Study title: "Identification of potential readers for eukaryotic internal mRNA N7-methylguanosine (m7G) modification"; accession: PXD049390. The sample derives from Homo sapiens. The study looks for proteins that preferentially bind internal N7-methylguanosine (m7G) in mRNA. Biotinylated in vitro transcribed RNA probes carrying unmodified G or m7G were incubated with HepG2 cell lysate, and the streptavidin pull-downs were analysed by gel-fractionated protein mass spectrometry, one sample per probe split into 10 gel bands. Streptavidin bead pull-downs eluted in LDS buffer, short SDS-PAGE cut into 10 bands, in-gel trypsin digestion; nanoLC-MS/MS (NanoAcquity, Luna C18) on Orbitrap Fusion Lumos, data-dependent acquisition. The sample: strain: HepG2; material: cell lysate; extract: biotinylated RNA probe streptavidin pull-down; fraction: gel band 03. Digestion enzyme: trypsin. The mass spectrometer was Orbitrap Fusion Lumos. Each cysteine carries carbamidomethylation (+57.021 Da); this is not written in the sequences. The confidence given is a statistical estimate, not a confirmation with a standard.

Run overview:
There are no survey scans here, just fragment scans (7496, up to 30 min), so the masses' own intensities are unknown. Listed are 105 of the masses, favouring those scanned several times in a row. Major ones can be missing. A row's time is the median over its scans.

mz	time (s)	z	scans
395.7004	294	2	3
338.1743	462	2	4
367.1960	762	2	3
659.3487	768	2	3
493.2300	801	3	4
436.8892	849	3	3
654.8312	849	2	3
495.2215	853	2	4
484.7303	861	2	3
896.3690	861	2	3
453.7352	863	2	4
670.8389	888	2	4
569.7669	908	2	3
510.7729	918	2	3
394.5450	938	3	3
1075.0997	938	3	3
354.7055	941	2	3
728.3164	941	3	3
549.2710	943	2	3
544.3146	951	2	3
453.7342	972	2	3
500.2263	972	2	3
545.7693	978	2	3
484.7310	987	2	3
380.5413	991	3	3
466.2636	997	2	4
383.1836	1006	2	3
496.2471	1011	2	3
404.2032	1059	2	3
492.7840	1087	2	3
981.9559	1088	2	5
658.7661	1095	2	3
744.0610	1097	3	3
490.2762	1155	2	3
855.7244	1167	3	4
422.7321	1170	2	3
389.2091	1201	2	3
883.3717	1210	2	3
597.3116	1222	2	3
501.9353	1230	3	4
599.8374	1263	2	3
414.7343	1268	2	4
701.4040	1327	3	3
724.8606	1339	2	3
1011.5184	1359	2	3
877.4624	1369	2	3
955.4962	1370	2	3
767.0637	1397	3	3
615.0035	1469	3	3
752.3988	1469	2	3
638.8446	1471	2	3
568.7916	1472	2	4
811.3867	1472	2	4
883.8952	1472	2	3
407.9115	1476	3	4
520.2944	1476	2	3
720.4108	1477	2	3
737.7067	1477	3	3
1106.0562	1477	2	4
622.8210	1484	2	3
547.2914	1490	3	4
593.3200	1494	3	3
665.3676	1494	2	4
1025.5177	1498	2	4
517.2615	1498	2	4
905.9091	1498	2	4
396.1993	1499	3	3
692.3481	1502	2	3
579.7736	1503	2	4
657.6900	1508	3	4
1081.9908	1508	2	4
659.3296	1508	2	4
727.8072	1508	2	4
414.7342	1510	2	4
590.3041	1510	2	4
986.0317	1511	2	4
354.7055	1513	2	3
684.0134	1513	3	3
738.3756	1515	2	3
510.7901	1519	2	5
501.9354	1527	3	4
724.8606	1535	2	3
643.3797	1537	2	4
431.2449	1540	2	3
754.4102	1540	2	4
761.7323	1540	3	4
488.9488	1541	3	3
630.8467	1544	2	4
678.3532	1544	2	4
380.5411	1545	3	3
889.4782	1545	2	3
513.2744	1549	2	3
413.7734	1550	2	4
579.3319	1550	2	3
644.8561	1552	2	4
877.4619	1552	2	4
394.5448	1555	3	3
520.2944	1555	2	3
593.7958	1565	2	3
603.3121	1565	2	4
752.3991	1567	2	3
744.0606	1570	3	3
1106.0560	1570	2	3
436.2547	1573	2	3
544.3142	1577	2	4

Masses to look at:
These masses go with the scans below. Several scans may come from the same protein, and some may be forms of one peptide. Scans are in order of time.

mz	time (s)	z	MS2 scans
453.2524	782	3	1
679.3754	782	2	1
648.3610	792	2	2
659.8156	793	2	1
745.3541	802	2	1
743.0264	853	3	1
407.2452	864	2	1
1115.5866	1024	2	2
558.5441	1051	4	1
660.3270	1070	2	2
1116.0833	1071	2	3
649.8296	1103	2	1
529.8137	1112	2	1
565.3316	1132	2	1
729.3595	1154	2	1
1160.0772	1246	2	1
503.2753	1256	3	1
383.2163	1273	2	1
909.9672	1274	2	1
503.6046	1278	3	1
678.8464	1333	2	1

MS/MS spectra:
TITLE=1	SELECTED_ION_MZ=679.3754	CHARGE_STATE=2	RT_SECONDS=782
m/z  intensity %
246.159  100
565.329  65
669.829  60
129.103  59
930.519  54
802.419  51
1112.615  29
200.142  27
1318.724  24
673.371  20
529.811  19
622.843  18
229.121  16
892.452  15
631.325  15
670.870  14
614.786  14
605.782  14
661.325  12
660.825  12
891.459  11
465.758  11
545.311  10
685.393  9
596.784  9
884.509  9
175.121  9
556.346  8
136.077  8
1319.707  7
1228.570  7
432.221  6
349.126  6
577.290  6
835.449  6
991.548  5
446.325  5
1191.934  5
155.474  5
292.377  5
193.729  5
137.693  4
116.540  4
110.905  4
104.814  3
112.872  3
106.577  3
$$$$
Potential peptides: {"IDAKKEQLADAR": 0.99}
From: DNA topoisomerase 1 (TOP1, P11387)
Explained peaks: y1 = 175.121, int. AK = 200.142, b2 = 229.121, y2 = 246.159, y4 = 432.221, y8++ = 465.758, y9++ = 529.811, y5 = 545.311, b5 = 556.346, y10++ = 565.329, y11++ = 622.843, p-NH3++ = 670.870, y6 = 673.371, b6 = 685.393, y7 = 802.419, y8 = 930.519, b10 = 1112.615

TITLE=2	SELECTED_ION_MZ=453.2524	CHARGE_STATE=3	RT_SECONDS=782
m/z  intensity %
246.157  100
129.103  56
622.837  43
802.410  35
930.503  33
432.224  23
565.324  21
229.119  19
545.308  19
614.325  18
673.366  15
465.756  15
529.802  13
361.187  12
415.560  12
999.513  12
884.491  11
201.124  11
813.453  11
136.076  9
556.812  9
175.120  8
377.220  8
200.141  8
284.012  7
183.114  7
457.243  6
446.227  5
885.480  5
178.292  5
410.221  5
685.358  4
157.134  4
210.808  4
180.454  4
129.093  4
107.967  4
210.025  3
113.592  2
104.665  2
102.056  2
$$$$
The same neutral mass as scan 1, in a different charge state and at about the same time. The peaks in common include that scan's y5, y6, y7, y8, y8++, y9++, y10++ and y11++.
Potential peptides: {"IDAKKEQLADAR": 0.99}
From: DNA topoisomerase 1 (TOP1, P11387)
Explained peaks: immonium E = 102.056, y1 = 175.120, int. AK = 200.141, a2 = 201.124, b2 = 229.119, y2 = 246.157, y3 = 361.187, y10+++ = 377.220, y11+++ = 415.560, y4 = 432.224, y8-NH3++ = 457.243, y8++ = 465.756, y9++ = 529.802, y5 = 545.308, y10++ = 565.324, y11-NH3++ = 614.325, y11++ = 622.837, y6 = 673.366, y7 = 802.410, b7 = 813.453, y8 = 930.503

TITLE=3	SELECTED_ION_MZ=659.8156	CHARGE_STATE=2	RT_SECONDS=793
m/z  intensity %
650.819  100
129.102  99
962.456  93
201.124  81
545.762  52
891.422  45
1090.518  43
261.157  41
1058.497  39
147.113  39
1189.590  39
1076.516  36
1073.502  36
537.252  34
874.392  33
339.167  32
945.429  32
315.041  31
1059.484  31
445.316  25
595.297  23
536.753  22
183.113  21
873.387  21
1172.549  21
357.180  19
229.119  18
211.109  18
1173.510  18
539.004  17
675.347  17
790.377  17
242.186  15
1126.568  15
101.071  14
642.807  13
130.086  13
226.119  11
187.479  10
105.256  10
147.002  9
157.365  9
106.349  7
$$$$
Potential peptides: {"EVQATDREENK": 0.99}
From: DNA topoisomerase 1 (TOP1, P11387)
Explained peaks: immonium Q = 101.071, y1-H2O = 129.102, y1-NH3 = 130.086, y1 = 147.113, a2 = 201.124, b2-H2O = 211.109, b2 = 229.119, y2 = 261.157, b3-H2O = 339.167, b3 = 357.180, y9-H2O++ = 536.753, y9-NH3++ = 537.252, y9++ = 545.762, y10++ = 595.297, p-H2O++ = 650.819, y5 = 675.347, y6 = 790.377, y7-NH3 = 874.392, y7 = 891.422, y8-NH3 = 945.429, y8 = 962.456, y9-NH3 = 1073.502, y9 = 1090.518, y10-NH3 = 1172.549, y10 = 1189.590

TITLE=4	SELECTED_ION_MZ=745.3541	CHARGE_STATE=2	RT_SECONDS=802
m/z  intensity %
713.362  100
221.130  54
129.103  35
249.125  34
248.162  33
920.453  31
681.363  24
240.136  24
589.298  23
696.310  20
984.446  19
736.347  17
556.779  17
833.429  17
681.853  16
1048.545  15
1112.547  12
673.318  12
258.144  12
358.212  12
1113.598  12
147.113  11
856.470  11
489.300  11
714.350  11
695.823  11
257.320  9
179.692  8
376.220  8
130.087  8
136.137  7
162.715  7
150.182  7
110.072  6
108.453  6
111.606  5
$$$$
Potential peptides: {"TFEKSM(ox)M(ox)NLQTK": 0.99}
From: DNA topoisomerase 1 (TOP1, P11387)
Explained peaks: y1-H2O = 129.103, y1-NH3 = 130.087, y1 = 147.113, a2 = 221.130, y2 = 248.162, b2 = 249.125, y3-H2O = 358.212, y3 = 376.220, y4 = 489.300, y9++ = 556.779, p-CH4SO++ = 713.362, p-H2O++ = 736.347, y8-CH4SO = 920.453, y8 = 984.446, y9-CH4SO = 1048.545, y9 = 1112.547

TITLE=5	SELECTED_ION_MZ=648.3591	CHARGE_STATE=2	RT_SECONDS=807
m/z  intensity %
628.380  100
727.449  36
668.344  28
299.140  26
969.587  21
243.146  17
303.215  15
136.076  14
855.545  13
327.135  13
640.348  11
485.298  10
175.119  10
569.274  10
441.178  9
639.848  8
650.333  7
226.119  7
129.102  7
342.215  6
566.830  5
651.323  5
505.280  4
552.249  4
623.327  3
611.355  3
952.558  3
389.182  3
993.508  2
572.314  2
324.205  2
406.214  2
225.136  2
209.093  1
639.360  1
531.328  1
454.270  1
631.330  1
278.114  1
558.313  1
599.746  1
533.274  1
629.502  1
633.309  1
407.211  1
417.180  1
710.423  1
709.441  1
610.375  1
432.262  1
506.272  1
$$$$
Potential peptides: {"YYNKVPVEKR": 0.99}
From: DNA topoisomerase 1 (TOP1, P11387)
Explained peaks: immonium Y = 136.076, y1 = 175.119, int. NK = 243.146, int. YN = 278.114, a2 = 299.140, y2 = 303.215, b2 = 327.135, int. NKV = 342.215, int. YNK = 406.214, y3 = 432.262, b3 = 441.178, int. PVEK = 454.270, y8++ = 485.298, int. YNKV = 505.280, y4 = 531.328, b4-NH3 = 552.249, y9-NH3++ = 558.313, y9++ = 566.830, b4 = 569.274, y5-H2O = 610.375, y5-NH3 = 611.355, y5 = 628.380, p-H2O++ = 639.360, p-NH3++ = 639.848, a5 = 640.348, b5-H2O = 650.333, b5 = 668.344, y6-H2O = 709.441, y6-NH3 = 710.423, y6 = 727.449, y7 = 855.545, y8-NH3 = 952.558, y8 = 969.587, b8 = 993.508

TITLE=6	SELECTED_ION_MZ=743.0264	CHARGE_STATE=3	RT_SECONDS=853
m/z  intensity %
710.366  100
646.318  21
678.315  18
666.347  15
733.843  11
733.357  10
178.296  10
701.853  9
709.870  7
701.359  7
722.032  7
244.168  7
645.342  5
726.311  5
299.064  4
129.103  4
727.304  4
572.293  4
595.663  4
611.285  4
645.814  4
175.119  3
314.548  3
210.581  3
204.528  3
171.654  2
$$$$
Potential peptides: unassigned

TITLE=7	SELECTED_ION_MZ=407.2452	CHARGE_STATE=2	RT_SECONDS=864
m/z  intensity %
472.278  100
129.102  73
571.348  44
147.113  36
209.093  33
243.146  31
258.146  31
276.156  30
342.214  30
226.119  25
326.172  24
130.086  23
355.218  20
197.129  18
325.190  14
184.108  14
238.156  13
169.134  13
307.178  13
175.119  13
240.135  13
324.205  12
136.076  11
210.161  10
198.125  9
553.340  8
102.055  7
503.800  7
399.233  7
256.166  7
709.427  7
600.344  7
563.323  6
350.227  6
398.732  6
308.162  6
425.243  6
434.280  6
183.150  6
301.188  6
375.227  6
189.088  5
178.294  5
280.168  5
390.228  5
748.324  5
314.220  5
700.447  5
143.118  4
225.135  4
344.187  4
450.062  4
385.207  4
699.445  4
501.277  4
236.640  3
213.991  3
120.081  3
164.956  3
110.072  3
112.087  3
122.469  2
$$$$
Potential peptides: {"NKVPVEK": 0.99}
From: DNA topoisomerase 1 (TOP1, P11387)
Explained peaks: immonium E = 102.055, y1-H2O = 129.102, y1-NH3 = 130.086, y1 = 147.113, int. VP-CO = 169.134, int. VP = 197.129, b2-H2O = 225.135, b2-NH3 = 226.119, y4++ = 236.640, b2 = 243.146, y2-H2O = 258.146, y2 = 276.156, int. PVE-H2O = 308.162, a3 = 314.220, b3-H2O = 324.205, b3-NH3 = 325.190, int. PVE = 326.172, b3 = 342.214, y6++ = 350.227, y3 = 375.227, p-NH3++ = 398.732, int. VPVE = 425.243, y4 = 472.278, y5-H2O = 553.340, y5 = 571.348, y6 = 699.445

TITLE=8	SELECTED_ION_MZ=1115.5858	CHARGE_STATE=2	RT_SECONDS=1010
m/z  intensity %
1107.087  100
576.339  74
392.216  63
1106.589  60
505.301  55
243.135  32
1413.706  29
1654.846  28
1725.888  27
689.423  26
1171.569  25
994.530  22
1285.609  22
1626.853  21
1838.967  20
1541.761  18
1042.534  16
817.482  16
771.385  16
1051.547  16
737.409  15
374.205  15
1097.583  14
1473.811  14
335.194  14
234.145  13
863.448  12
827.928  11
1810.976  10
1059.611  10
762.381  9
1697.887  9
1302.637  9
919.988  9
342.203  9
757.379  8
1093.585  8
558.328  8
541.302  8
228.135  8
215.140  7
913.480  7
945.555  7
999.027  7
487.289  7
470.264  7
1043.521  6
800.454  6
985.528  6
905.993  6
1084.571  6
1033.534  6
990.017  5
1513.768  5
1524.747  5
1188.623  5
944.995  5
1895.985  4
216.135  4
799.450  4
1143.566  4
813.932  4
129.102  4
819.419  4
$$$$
Potential peptides: {"LEVQATDREENKQIALGTSK": 0.99}
From: DNA topoisomerase 1 (TOP1, P11387)
Explained peaks: y1-H2O = 129.102, a2 = 215.140, y2-H2O = 216.135, int. VQ = 228.135, y2 = 234.145, b2 = 243.135, y3 = 335.194, b3 = 342.203, y4-H2O = 374.205, y4 = 392.216, b4 = 470.264, y5-H2O = 487.289, y5 = 505.301, b5 = 541.302, y6-H2O = 558.328, y6 = 576.339, y7 = 689.423, y13++ = 737.409, b7 = 757.379, b13-H2O++ = 762.381, b13++ = 771.385, y8-NH3 = 800.454, y8 = 817.482, b14-NH3++ = 819.419, b14++ = 827.928, b15++ = 863.448, b8 = 913.480, b16++ = 919.988, y17++ = 944.995, y18-H2O++ = 985.528, b18-H2O++ = 990.017, y18++ = 994.530, b18++ = 999.027, b19-H2O++ = 1033.534, p-H2O++ = 1106.589, p-NH3++ = 1107.087, a10 = 1143.566, b10 = 1171.569, b11 = 1285.609, b12 = 1413.706, y13 = 1473.811, a13 = 1513.768, b13-NH3 = 1524.747, b13 = 1541.761, a14 = 1626.853, b14 = 1654.846, a15 = 1697.887, b15 = 1725.888, a16 = 1810.976, b16 = 1838.967, b17 = 1895.985

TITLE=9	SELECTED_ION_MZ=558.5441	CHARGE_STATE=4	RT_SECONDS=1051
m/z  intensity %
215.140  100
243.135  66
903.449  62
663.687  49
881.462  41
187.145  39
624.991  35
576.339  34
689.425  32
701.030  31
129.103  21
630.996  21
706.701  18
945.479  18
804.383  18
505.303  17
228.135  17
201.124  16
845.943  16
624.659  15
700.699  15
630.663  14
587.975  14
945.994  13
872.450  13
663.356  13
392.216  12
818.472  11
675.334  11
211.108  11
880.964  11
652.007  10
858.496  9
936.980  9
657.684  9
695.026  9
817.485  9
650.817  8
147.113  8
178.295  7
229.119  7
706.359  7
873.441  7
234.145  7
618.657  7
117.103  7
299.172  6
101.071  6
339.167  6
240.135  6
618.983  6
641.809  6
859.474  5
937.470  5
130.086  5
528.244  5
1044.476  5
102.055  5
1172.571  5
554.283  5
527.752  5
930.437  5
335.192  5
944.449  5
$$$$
Relative to scan 8, this peptide measures about 0.99 Da heavier. The peaks in common include that scan's b2, y2, y3, y4, y5, y6, y7 and y8. Moved by the same mass, divided by the ion's charge: scan 8's y17++ to 945.479.
Potential peptides: {"LEVQATDREEN(deam)KQIALGTSK": 0.60, "LEVQATDREENKQ(deam)IALGTSK": 0.30}
The peaks do not settle the modification site.
From: DNA topoisomerase 1 (TOP1, P11387)
Explained peaks (best match): immonium Q = 101.071, immonium E = 102.055, y1-H2O = 129.103, y1-NH3 = 130.086, y1 = 147.113, int. EV-CO = 201.124, int. EV-H2O = 211.108, a2 = 215.140, int. VQ = 228.135, int. EV = 229.119, y2 = 234.145, b2 = 243.135, int. VQA = 299.172, y3 = 335.192, y4 = 392.216, y5 = 505.303, p-NH3++++ = 554.283, y6 = 576.339, y16+++ = 587.975, y17+++ = 630.663, y17+++ iso1 = 630.996, y18+++ = 663.687, y7 = 689.425, y19+++ = 706.701, y8 = 817.485, y15++ = 845.943, y16-H2O++ = 872.450, y16++ = 881.462, y17-NH3++ = 936.980, y17++ = 945.479

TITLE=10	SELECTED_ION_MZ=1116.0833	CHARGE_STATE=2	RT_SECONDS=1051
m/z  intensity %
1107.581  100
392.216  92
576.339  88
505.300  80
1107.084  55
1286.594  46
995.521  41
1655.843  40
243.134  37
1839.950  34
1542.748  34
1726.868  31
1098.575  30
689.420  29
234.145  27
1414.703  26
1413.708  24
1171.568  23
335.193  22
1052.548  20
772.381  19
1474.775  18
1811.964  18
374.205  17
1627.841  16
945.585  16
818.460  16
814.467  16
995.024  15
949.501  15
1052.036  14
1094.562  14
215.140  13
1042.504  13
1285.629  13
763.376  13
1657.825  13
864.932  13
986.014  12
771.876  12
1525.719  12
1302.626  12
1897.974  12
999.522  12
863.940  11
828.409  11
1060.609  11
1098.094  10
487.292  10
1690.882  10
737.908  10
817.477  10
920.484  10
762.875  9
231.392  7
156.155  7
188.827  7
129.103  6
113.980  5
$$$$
Compared with scan 8, the neutral mass is about 0.99 Da heavier. The peaks in common include that scan's b10, y2, y3, y4, y5, y6, y7 and y8. Shifted by that mass, divided by the ion's charge: scan 8's b11 to 1286.594, b12 to 1414.703, b13 to 1542.748, b13++ to 771.876, b14 to 1655.843.
Potential peptides: {"LEVQATDREEN(deam)KQIALGTSK": 0.98}
From: DNA topoisomerase 1 (TOP1, P11387)
Explained peaks: y1-H2O = 129.103, a2 = 215.140, y2 = 234.145, b2 = 243.134, y3 = 335.193, y4-H2O = 374.205, y4 = 392.216, y5-H2O = 487.292, y5 = 505.300, y6 = 576.339, y7 = 689.420, y13++ = 737.908, b13-H2O++ = 762.875, b13-NH3++ = 763.376, b13++ = 771.876, b13++ iso1 = 772.381, y8 = 817.477, b14++ = 828.409, b15++ = 863.940, b16++ = 920.484, y9 = 945.585, y18-H2O++ = 986.014, y18++ = 995.024, b18++ = 999.522, b9 = 1042.504, y10 = 1060.609, p-H2O++ = 1107.084, p-NH3++ = 1107.581, b10 = 1171.568, b11 = 1286.594, b12 = 1414.703, y13 = 1474.775, b13-NH3 = 1525.719, b13 = 1542.748, a14 = 1627.841, b14 = 1655.843, y15 = 1690.882, b15 = 1726.868, a16 = 1811.964, b16 = 1839.950

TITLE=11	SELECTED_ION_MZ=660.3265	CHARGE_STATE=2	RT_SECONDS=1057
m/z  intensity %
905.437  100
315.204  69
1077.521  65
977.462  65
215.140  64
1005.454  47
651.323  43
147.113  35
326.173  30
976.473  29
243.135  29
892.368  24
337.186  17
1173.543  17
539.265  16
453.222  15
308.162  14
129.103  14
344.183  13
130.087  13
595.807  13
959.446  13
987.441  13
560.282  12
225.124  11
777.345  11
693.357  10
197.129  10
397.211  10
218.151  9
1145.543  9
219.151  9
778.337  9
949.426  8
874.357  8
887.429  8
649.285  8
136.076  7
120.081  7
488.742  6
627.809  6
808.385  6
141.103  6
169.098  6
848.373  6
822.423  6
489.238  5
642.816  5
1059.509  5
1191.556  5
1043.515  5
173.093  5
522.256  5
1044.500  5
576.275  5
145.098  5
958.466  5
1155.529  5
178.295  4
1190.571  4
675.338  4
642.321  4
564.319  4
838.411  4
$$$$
Potential peptides: {"ELTAPDENIPAK, carrying a sodium ion in place of a proton (+21.982 Da) at an undetermined site": 0.90}
From: DNA topoisomerase 1 (TOP1, P11387)
Explained peaks: y1-H2O = 129.103, y1-NH3 = 130.087, int. AP-CO = 141.103, int. TA-CO = 145.098, y1 = 147.113, int. AP = 169.098, int. TA = 173.093, a2 = 215.140, y2 = 218.151, b2-H2O = 225.124, b2 = 243.135, y3 = 315.204, b3-H2O = 326.173, b3 = 344.183, b4-H2O = 397.211, y8++ = 453.222, y9++ = 488.742, y10++ = 539.265, y11++ = 595.807, p-H2O++ = 651.323, y6 = 693.357, y7 = 808.385, b8-H2O = 874.357, y8-H2O = 887.429, b8 = 892.368, y8 = 905.437, y9-H2O = 958.466, y9-NH3 = 959.446, y9 = 976.473, a9 = 977.462, b9-H2O = 987.441, b9 = 1005.454, y10-H2O = 1059.509, y10 = 1077.521, a11 = 1145.543, b11-H2O = 1155.529, b11 = 1173.543

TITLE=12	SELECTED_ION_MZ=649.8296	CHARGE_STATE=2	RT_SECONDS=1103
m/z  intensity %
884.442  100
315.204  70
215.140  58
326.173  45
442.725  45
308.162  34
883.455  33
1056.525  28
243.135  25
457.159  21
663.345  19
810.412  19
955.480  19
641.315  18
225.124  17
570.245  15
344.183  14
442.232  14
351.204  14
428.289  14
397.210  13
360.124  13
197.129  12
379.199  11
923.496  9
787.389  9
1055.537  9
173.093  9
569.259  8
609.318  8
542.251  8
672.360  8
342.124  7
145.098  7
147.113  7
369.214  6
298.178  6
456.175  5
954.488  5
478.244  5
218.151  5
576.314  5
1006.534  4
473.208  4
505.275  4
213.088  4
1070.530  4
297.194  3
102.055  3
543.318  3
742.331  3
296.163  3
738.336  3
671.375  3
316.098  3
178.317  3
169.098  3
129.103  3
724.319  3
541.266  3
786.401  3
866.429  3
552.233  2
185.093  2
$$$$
Relative to scan 11, the neutral mass is about 20.99 Da lighter. Recurring here: that scan's b2, b3, y1, y2 and y3. Shifted by that mass, divided by the ion's charge: scan 11's y6 to 672.360, y7 to 787.389, y8 to 884.442, y8++ to 442.725, y9 to 955.480.
Potential peptides: {"ELTAPDEN(deam)IPAK": 0.99}
From: DNA topoisomerase 1 (TOP1, P11387)
Explained peaks: a1 = 102.055, y1-H2O = 129.103, int. TA-CO = 145.098, y1 = 147.113, int. AP = 169.098, int. TA = 173.093, int. PD-CO = 185.093, int. PD = 213.088, a2 = 215.140, y2 = 218.151, b2-H2O = 225.124, b2 = 243.135, y3-H2O = 297.194, y3-NH3 = 298.178, y3 = 315.204, b3-H2O = 326.173, b3 = 344.183, b4-H2O = 397.210, y4 = 428.289, y8++ = 442.725, int. PDEN(deam) = 457.159, y9++ = 478.244, y5 = 543.318, int. PDEN(deam)I = 570.245, p-NH3++ = 641.315, y6 = 672.360, b7-H2O = 738.336, y7 = 787.389, y8-H2O = 866.429, y8 = 884.442, y9 = 955.480, y10 = 1056.525

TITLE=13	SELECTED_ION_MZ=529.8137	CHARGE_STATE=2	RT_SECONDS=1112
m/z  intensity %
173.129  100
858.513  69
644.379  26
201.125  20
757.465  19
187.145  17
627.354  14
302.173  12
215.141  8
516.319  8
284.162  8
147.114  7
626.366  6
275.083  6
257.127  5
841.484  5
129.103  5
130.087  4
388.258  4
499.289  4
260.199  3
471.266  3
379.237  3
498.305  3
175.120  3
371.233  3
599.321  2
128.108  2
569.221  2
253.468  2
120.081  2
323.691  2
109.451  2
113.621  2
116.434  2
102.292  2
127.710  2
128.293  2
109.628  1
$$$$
Potential peptides: {"SITLQQQLK": 0.99}
From: DNA topoisomerase 1 (TOP1, P11387)
Explained peaks: y1-H2O = 129.103, y1-NH3 = 130.087, y1 = 147.114, a2 = 173.129, int. IT-CO = 187.145, b2 = 201.125, int. IT = 215.141, int. QQ = 257.127, y2 = 260.199, b3-H2O = 284.162, b3 = 302.173, y3-NH3 = 371.233, y6++ = 379.237, y3 = 388.258, y4-H2O = 498.305, y4-NH3 = 499.289, y4 = 516.319, y5-NH3 = 627.354, y5 = 644.379, y6 = 757.465, y7-NH3 = 841.484, y7 = 858.513

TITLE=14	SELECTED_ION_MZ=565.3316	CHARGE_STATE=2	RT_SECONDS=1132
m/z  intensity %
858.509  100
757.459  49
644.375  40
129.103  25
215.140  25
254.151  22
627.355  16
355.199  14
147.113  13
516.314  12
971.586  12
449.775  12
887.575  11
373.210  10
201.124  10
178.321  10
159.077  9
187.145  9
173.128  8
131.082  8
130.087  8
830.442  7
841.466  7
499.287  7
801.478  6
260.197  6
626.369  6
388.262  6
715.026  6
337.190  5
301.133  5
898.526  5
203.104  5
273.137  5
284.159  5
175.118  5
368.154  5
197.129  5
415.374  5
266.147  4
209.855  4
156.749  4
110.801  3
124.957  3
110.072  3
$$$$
Compared with scan 13, the neutral mass is about 71.04 Da heavier. The peaks in common include that scan's y1, y2, y3, y4, y5, y6 and y7. Moved by the same mass: that scan's b3 to 373.210 (b4 here).
Potential peptides: {"ASITLQQQLK": 0.99}
From: DNA topoisomerase 1 (TOP1, P11387)
Explained peaks: y1-H2O = 129.103, y1-NH3 = 130.087, a2 = 131.082, y1 = 147.113, b2 = 159.077, int. SI-CO = 173.128, int. IT-CO = 187.145, int. IT-H2O = 197.129, int. SI = 201.124, int. IT = 215.140, b3-H2O = 254.151, y2 = 260.197, b4-H2O = 355.199, b4 = 373.210, y3 = 388.262, y4-NH3 = 499.287, y4 = 516.314, y5-NH3 = 627.355, y5 = 644.375, y6 = 757.459, y7 = 858.509, y8 = 971.586

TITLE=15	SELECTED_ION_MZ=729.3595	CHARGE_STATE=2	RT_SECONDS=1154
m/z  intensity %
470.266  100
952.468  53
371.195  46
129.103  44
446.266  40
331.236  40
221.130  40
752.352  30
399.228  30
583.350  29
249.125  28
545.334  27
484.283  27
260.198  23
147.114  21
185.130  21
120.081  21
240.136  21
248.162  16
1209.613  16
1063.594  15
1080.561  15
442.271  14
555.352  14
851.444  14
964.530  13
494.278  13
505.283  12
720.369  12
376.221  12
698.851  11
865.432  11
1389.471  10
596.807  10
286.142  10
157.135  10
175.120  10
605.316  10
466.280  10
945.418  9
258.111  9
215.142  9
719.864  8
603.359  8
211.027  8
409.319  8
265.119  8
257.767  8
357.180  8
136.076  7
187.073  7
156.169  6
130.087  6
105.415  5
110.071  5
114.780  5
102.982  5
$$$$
Against scan 4, this peptide measures about 31.99 Da lighter. The peaks in common include scan 4's b2, y1, y2 and y3. Shifted by that mass: that scan's y8 to 952.468, y9 to 1080.561.
Potential peptides: {"TFEKSMMNLQTK": 0.99}
From: DNA topoisomerase 1 (TOP1, P11387)
Explained peaks: immonium F = 120.081, y1-H2O = 129.103, y1-NH3 = 130.087, y1 = 147.114, a2 = 221.130, y2 = 248.162, b2 = 249.125, y3 = 376.221, y7 = 865.432, y8 = 952.468, y9 = 1080.561, y10 = 1209.613

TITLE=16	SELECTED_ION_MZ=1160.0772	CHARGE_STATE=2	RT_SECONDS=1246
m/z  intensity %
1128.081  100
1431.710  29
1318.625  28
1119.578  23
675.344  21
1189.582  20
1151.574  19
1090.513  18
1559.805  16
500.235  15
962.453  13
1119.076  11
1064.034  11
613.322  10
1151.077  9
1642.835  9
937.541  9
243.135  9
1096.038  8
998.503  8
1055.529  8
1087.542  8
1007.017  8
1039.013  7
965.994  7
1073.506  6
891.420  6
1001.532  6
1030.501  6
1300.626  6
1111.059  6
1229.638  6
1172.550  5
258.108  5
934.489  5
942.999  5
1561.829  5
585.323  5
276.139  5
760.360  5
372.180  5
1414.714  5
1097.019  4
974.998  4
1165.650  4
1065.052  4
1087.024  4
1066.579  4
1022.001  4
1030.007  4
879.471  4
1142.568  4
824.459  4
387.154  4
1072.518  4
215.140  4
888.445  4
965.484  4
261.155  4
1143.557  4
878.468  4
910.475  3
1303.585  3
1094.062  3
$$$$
Compared with scan 3, the neutral mass is about 1000.52 Da heavier. The peaks in common include that scan's y2, y5, y7, y8, y9 and y10. Moved by the same mass: scan 3's b2 to 1229.638 (b10 here).
Potential peptides: {"LEEQLM(ox)KLEVQATDREENK": 0.99}
From: DNA topoisomerase 1 (TOP1, P11387)
Explained peaks: a2 = 215.140, b2 = 243.135, int. EQ = 258.108, y2 = 261.155, int. M(ox)K = 276.139, b3 = 372.180, int. EEQ = 387.154, b4 = 500.235, a5 = 585.323, b5 = 613.322, y5 = 675.344, b6 = 760.360, y15-CH4SO++ = 878.468, b7 = 888.445, y7 = 891.420, y15++ = 910.475, b8-CH4SO = 937.541, y8 = 962.453, b16++ = 965.484, y16-NH3++ = 965.994, b8 = 1001.532, y17-CH4SO++ = 1007.017, b17++ = 1030.007, y17-NH3++ = 1030.501, y17++ = 1039.013, b9-CH4SO = 1066.579, y9-H2O = 1072.518, b18++ = 1087.024, y9 = 1090.513, p-CH4SO++ = 1128.081, p-H2O++ = 1151.077, p-NH3++ = 1151.574, b10-CH4SO = 1165.650, y10-NH3 = 1172.550, y10 = 1189.582, b10 = 1229.638, y11-H2O = 1300.626, y11 = 1318.625, y12 = 1431.710, y13 = 1559.805, y14-CH4SO = 1642.835

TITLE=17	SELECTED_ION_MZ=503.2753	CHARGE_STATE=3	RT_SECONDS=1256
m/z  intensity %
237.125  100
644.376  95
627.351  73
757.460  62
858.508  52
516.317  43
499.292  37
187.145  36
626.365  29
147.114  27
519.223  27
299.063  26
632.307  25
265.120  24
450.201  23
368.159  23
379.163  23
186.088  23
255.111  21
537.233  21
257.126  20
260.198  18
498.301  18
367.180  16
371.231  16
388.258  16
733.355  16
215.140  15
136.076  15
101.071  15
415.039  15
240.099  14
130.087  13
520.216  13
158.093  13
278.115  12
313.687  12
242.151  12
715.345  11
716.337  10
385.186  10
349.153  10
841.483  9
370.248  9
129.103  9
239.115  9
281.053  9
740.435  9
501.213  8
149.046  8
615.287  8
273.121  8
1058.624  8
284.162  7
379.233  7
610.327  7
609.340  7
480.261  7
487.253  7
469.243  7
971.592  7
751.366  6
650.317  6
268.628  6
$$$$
Relative to scan 14, this peptide measures about 378.16 Da heavier. Recurring here: scan 14's y1, y2, y3, y4, y5, y6, y7 and y8. Shifted by that mass: scan 14's b2 to 537.233 (b5 here), b4 to 751.366 (b7 here).
Potential peptides: {"TYNASITLQQQLK": 0.99}
From: DNA topoisomerase 1 (TOP1, P11387)
Explained peaks: immonium Q = 101.071, y1-H2O = 129.103, y1-NH3 = 130.087, immonium Y = 136.076, y1 = 147.114, int. NA-CO = 158.093, int. NA = 186.088, int. IT-CO = 187.145, int. IT = 215.140, a2 = 237.125, int. LQ = 242.151, int. NAS-H2O = 255.111, int. QQ = 257.126, y2 = 260.198, b2 = 265.120, int. NAS = 273.121, int. YN = 278.115, int. YNA = 349.153, y3-H2O = 370.248, y3-NH3 = 371.231, b3 = 379.163, y6++ = 379.233, int. QQQ = 385.186, y3 = 388.258, b4 = 450.201, y4-NH3 = 499.292, y4 = 516.317, b5-H2O = 519.223, b5 = 537.233, y5-NH3 = 627.351, b6-H2O = 632.307, y5 = 644.376, b6 = 650.317, b7-H2O = 733.355, y6-NH3 = 740.435, b7 = 751.366, y6 = 757.460, y7-NH3 = 841.483, y7 = 858.508, y8 = 971.592, y9 = 1058.624

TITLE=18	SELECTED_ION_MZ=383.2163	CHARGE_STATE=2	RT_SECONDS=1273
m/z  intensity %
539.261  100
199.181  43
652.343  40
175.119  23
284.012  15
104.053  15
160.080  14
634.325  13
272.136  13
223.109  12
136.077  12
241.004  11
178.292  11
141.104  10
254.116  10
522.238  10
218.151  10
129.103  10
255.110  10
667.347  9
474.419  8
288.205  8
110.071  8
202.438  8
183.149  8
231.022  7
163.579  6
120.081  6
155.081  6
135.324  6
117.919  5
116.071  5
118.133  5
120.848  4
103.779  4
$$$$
Potential peptides: unidentified

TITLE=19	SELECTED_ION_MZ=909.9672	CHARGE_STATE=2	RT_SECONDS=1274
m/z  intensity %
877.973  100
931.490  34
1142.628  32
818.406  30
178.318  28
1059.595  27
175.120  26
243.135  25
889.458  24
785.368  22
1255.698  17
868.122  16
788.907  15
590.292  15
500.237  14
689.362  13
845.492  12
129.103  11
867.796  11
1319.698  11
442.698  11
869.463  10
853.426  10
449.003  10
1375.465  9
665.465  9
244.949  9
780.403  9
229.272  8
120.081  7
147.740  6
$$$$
Relative to scan 16, the neutral mass is about 500.22 Da lighter. Recurring here: that scan's b2 and b4. Shifted by that mass: that scan's y5 to 175.120 (y1 here), y9 to 590.292 (y5 here), y10 to 689.362 (y6 here), y11 to 818.406 (y7 here), y12 to 931.490 (y8 here).
Potential peptides: {"LEEQLM(ox)KLEVQATDR": 0.99}
From: DNA topoisomerase 1 (TOP1, P11387)
Explained peaks: y1 = 175.120, b2 = 243.135, b4 = 500.237, y5 = 590.292, y6 = 689.362, y13++ = 788.907, y7 = 818.406, y14++ = 853.426, p-CH4SO++ = 877.973, y8 = 931.490, y9 = 1059.595, y10-CH4SO = 1142.628, y11-CH4SO = 1255.698, y11 = 1319.698

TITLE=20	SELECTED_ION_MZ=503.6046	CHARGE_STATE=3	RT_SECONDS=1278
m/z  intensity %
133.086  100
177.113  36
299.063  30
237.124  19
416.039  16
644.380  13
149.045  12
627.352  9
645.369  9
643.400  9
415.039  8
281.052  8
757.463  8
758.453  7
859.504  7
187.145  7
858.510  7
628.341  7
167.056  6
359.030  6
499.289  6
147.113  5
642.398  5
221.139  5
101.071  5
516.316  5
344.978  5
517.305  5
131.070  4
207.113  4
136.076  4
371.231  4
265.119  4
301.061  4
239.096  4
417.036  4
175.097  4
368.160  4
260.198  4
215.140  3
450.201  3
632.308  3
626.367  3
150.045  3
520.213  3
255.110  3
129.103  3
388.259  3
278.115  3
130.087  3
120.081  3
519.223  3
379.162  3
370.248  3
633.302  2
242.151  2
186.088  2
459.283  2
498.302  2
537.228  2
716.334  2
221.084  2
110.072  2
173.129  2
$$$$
Potential peptides: {"TYNASITLQQQLK at M+1": 0.75}
From: DNA topoisomerase 1 (TOP1, P11387), if the peptide is right
Explained peaks: immonium Q = 101.071, y1-H2O = 129.103, y1-NH3 = 130.087, immonium Y = 136.076, y1 = 147.113, a2 = 237.124, y2 = 260.198, b2 = 265.119, y3-H2O = 370.248, y3-NH3 = 371.231, b3 = 379.162, y3 = 388.259, b4 = 450.201, y4-H2O = 498.302, y4-NH3 = 499.289, y4 = 516.316, b5-H2O = 519.223, b5-NH3 = 520.213, b5 = 537.228, y5-NH3 = 627.352, b6-H2O = 632.308, y5 = 644.380, y6 = 757.463, y7 = 858.510

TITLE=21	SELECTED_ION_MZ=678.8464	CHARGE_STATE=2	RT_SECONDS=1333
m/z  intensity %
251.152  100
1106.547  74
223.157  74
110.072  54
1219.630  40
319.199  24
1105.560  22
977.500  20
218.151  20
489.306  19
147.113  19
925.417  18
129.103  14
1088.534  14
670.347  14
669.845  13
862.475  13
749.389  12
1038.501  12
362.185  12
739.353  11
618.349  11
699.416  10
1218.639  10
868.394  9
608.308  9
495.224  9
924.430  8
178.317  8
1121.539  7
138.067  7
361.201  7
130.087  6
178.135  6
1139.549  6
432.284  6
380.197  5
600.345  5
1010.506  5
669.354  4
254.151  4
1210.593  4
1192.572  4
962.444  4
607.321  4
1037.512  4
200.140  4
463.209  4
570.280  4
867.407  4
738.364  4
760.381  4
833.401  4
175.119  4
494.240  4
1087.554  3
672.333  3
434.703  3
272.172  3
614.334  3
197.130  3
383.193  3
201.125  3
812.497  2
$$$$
Potential peptides: {"HLQ(deam)DLMEGLTAK": 0.99}
From: DNA topoisomerase 1 (TOP1, P11387)
Explained peaks: immonium H = 110.072, y1-H2O = 129.103, y1-NH3 = 130.087, y1 = 147.113, y2-H2O = 200.140, y2-NH3 = 201.125, y2 = 218.151, a2 = 223.157, b2 = 251.152, y3 = 319.199, b3-H2O = 362.185, b3 = 380.197, y4 = 432.284, b7++ = 434.703, b8++ = 463.209, y5 = 489.306, b4 = 495.224, b10++ = 570.280, y6-H2O = 600.345, b5 = 608.308, y6 = 618.349, p-H2O++ = 669.845, p-H2O++ iso1 = 670.347, b6 = 739.353, y7 = 749.389, y8 = 862.475, b7 = 868.394, b8 = 925.417, y9 = 977.500, a9 = 1010.506, b9 = 1038.501, y10-H2O = 1088.534, y10 = 1106.547, b10-H2O = 1121.539, b10 = 1139.549, b11-H2O = 1192.572, b11 = 1210.593, y11 = 1219.630

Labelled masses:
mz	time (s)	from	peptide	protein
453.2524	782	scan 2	IDAKKEQLADAR	TOP1
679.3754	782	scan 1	IDAKKEQLADAR	TOP1
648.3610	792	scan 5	YYNKVPVEKR	TOP1
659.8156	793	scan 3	EVQATDREENK	TOP1
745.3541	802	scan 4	TFEKSM(ox)M(ox)NLQTK	TOP1
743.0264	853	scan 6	not assigned	-
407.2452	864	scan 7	NKVPVEK	TOP1
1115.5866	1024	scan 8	LEVQATDREENKQIALGTSK	TOP1
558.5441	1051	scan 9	LEVQATDREEN(deam)KQIALGTSK (site uncertain)	TOP1
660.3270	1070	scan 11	ELTAPDENIPAK with a sodium ion in place of a proton (+21.982 Da); the site is not settled	TOP1
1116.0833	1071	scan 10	LEVQATDREEN(deam)KQIALGTSK	TOP1
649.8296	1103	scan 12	ELTAPDEN(deam)IPAK	TOP1
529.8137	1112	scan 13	SITLQQQLK	TOP1
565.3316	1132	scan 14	ASITLQQQLK	TOP1
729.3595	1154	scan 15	TFEKSMMNLQTK	TOP1
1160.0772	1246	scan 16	LEEQLM(ox)KLEVQATDREENK	TOP1
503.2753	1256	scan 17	TYNASITLQQQLK	TOP1
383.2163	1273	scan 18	not assigned	-
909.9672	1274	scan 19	LEEQLM(ox)KLEVQATDR	TOP1
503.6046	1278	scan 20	TYNASITLQQQLK at M+1 (uncertain)	TOP1, if the peptide is right
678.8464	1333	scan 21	HLQ(deam)DLMEGLTAK	TOP1

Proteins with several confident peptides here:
- Scans 1, 2, 3, 4, 5, 7, 8, 9, 10, 11, 12, 13, 14, 15, 16, 17, 19 and 21: 13 peptides of DNA topoisomerase 1 (TOP1, P11387). These scans cover residues 537-546, 576-587, 591-615, 639-662 and 694-720 of its 765 residues. Scan 20 may belong here too.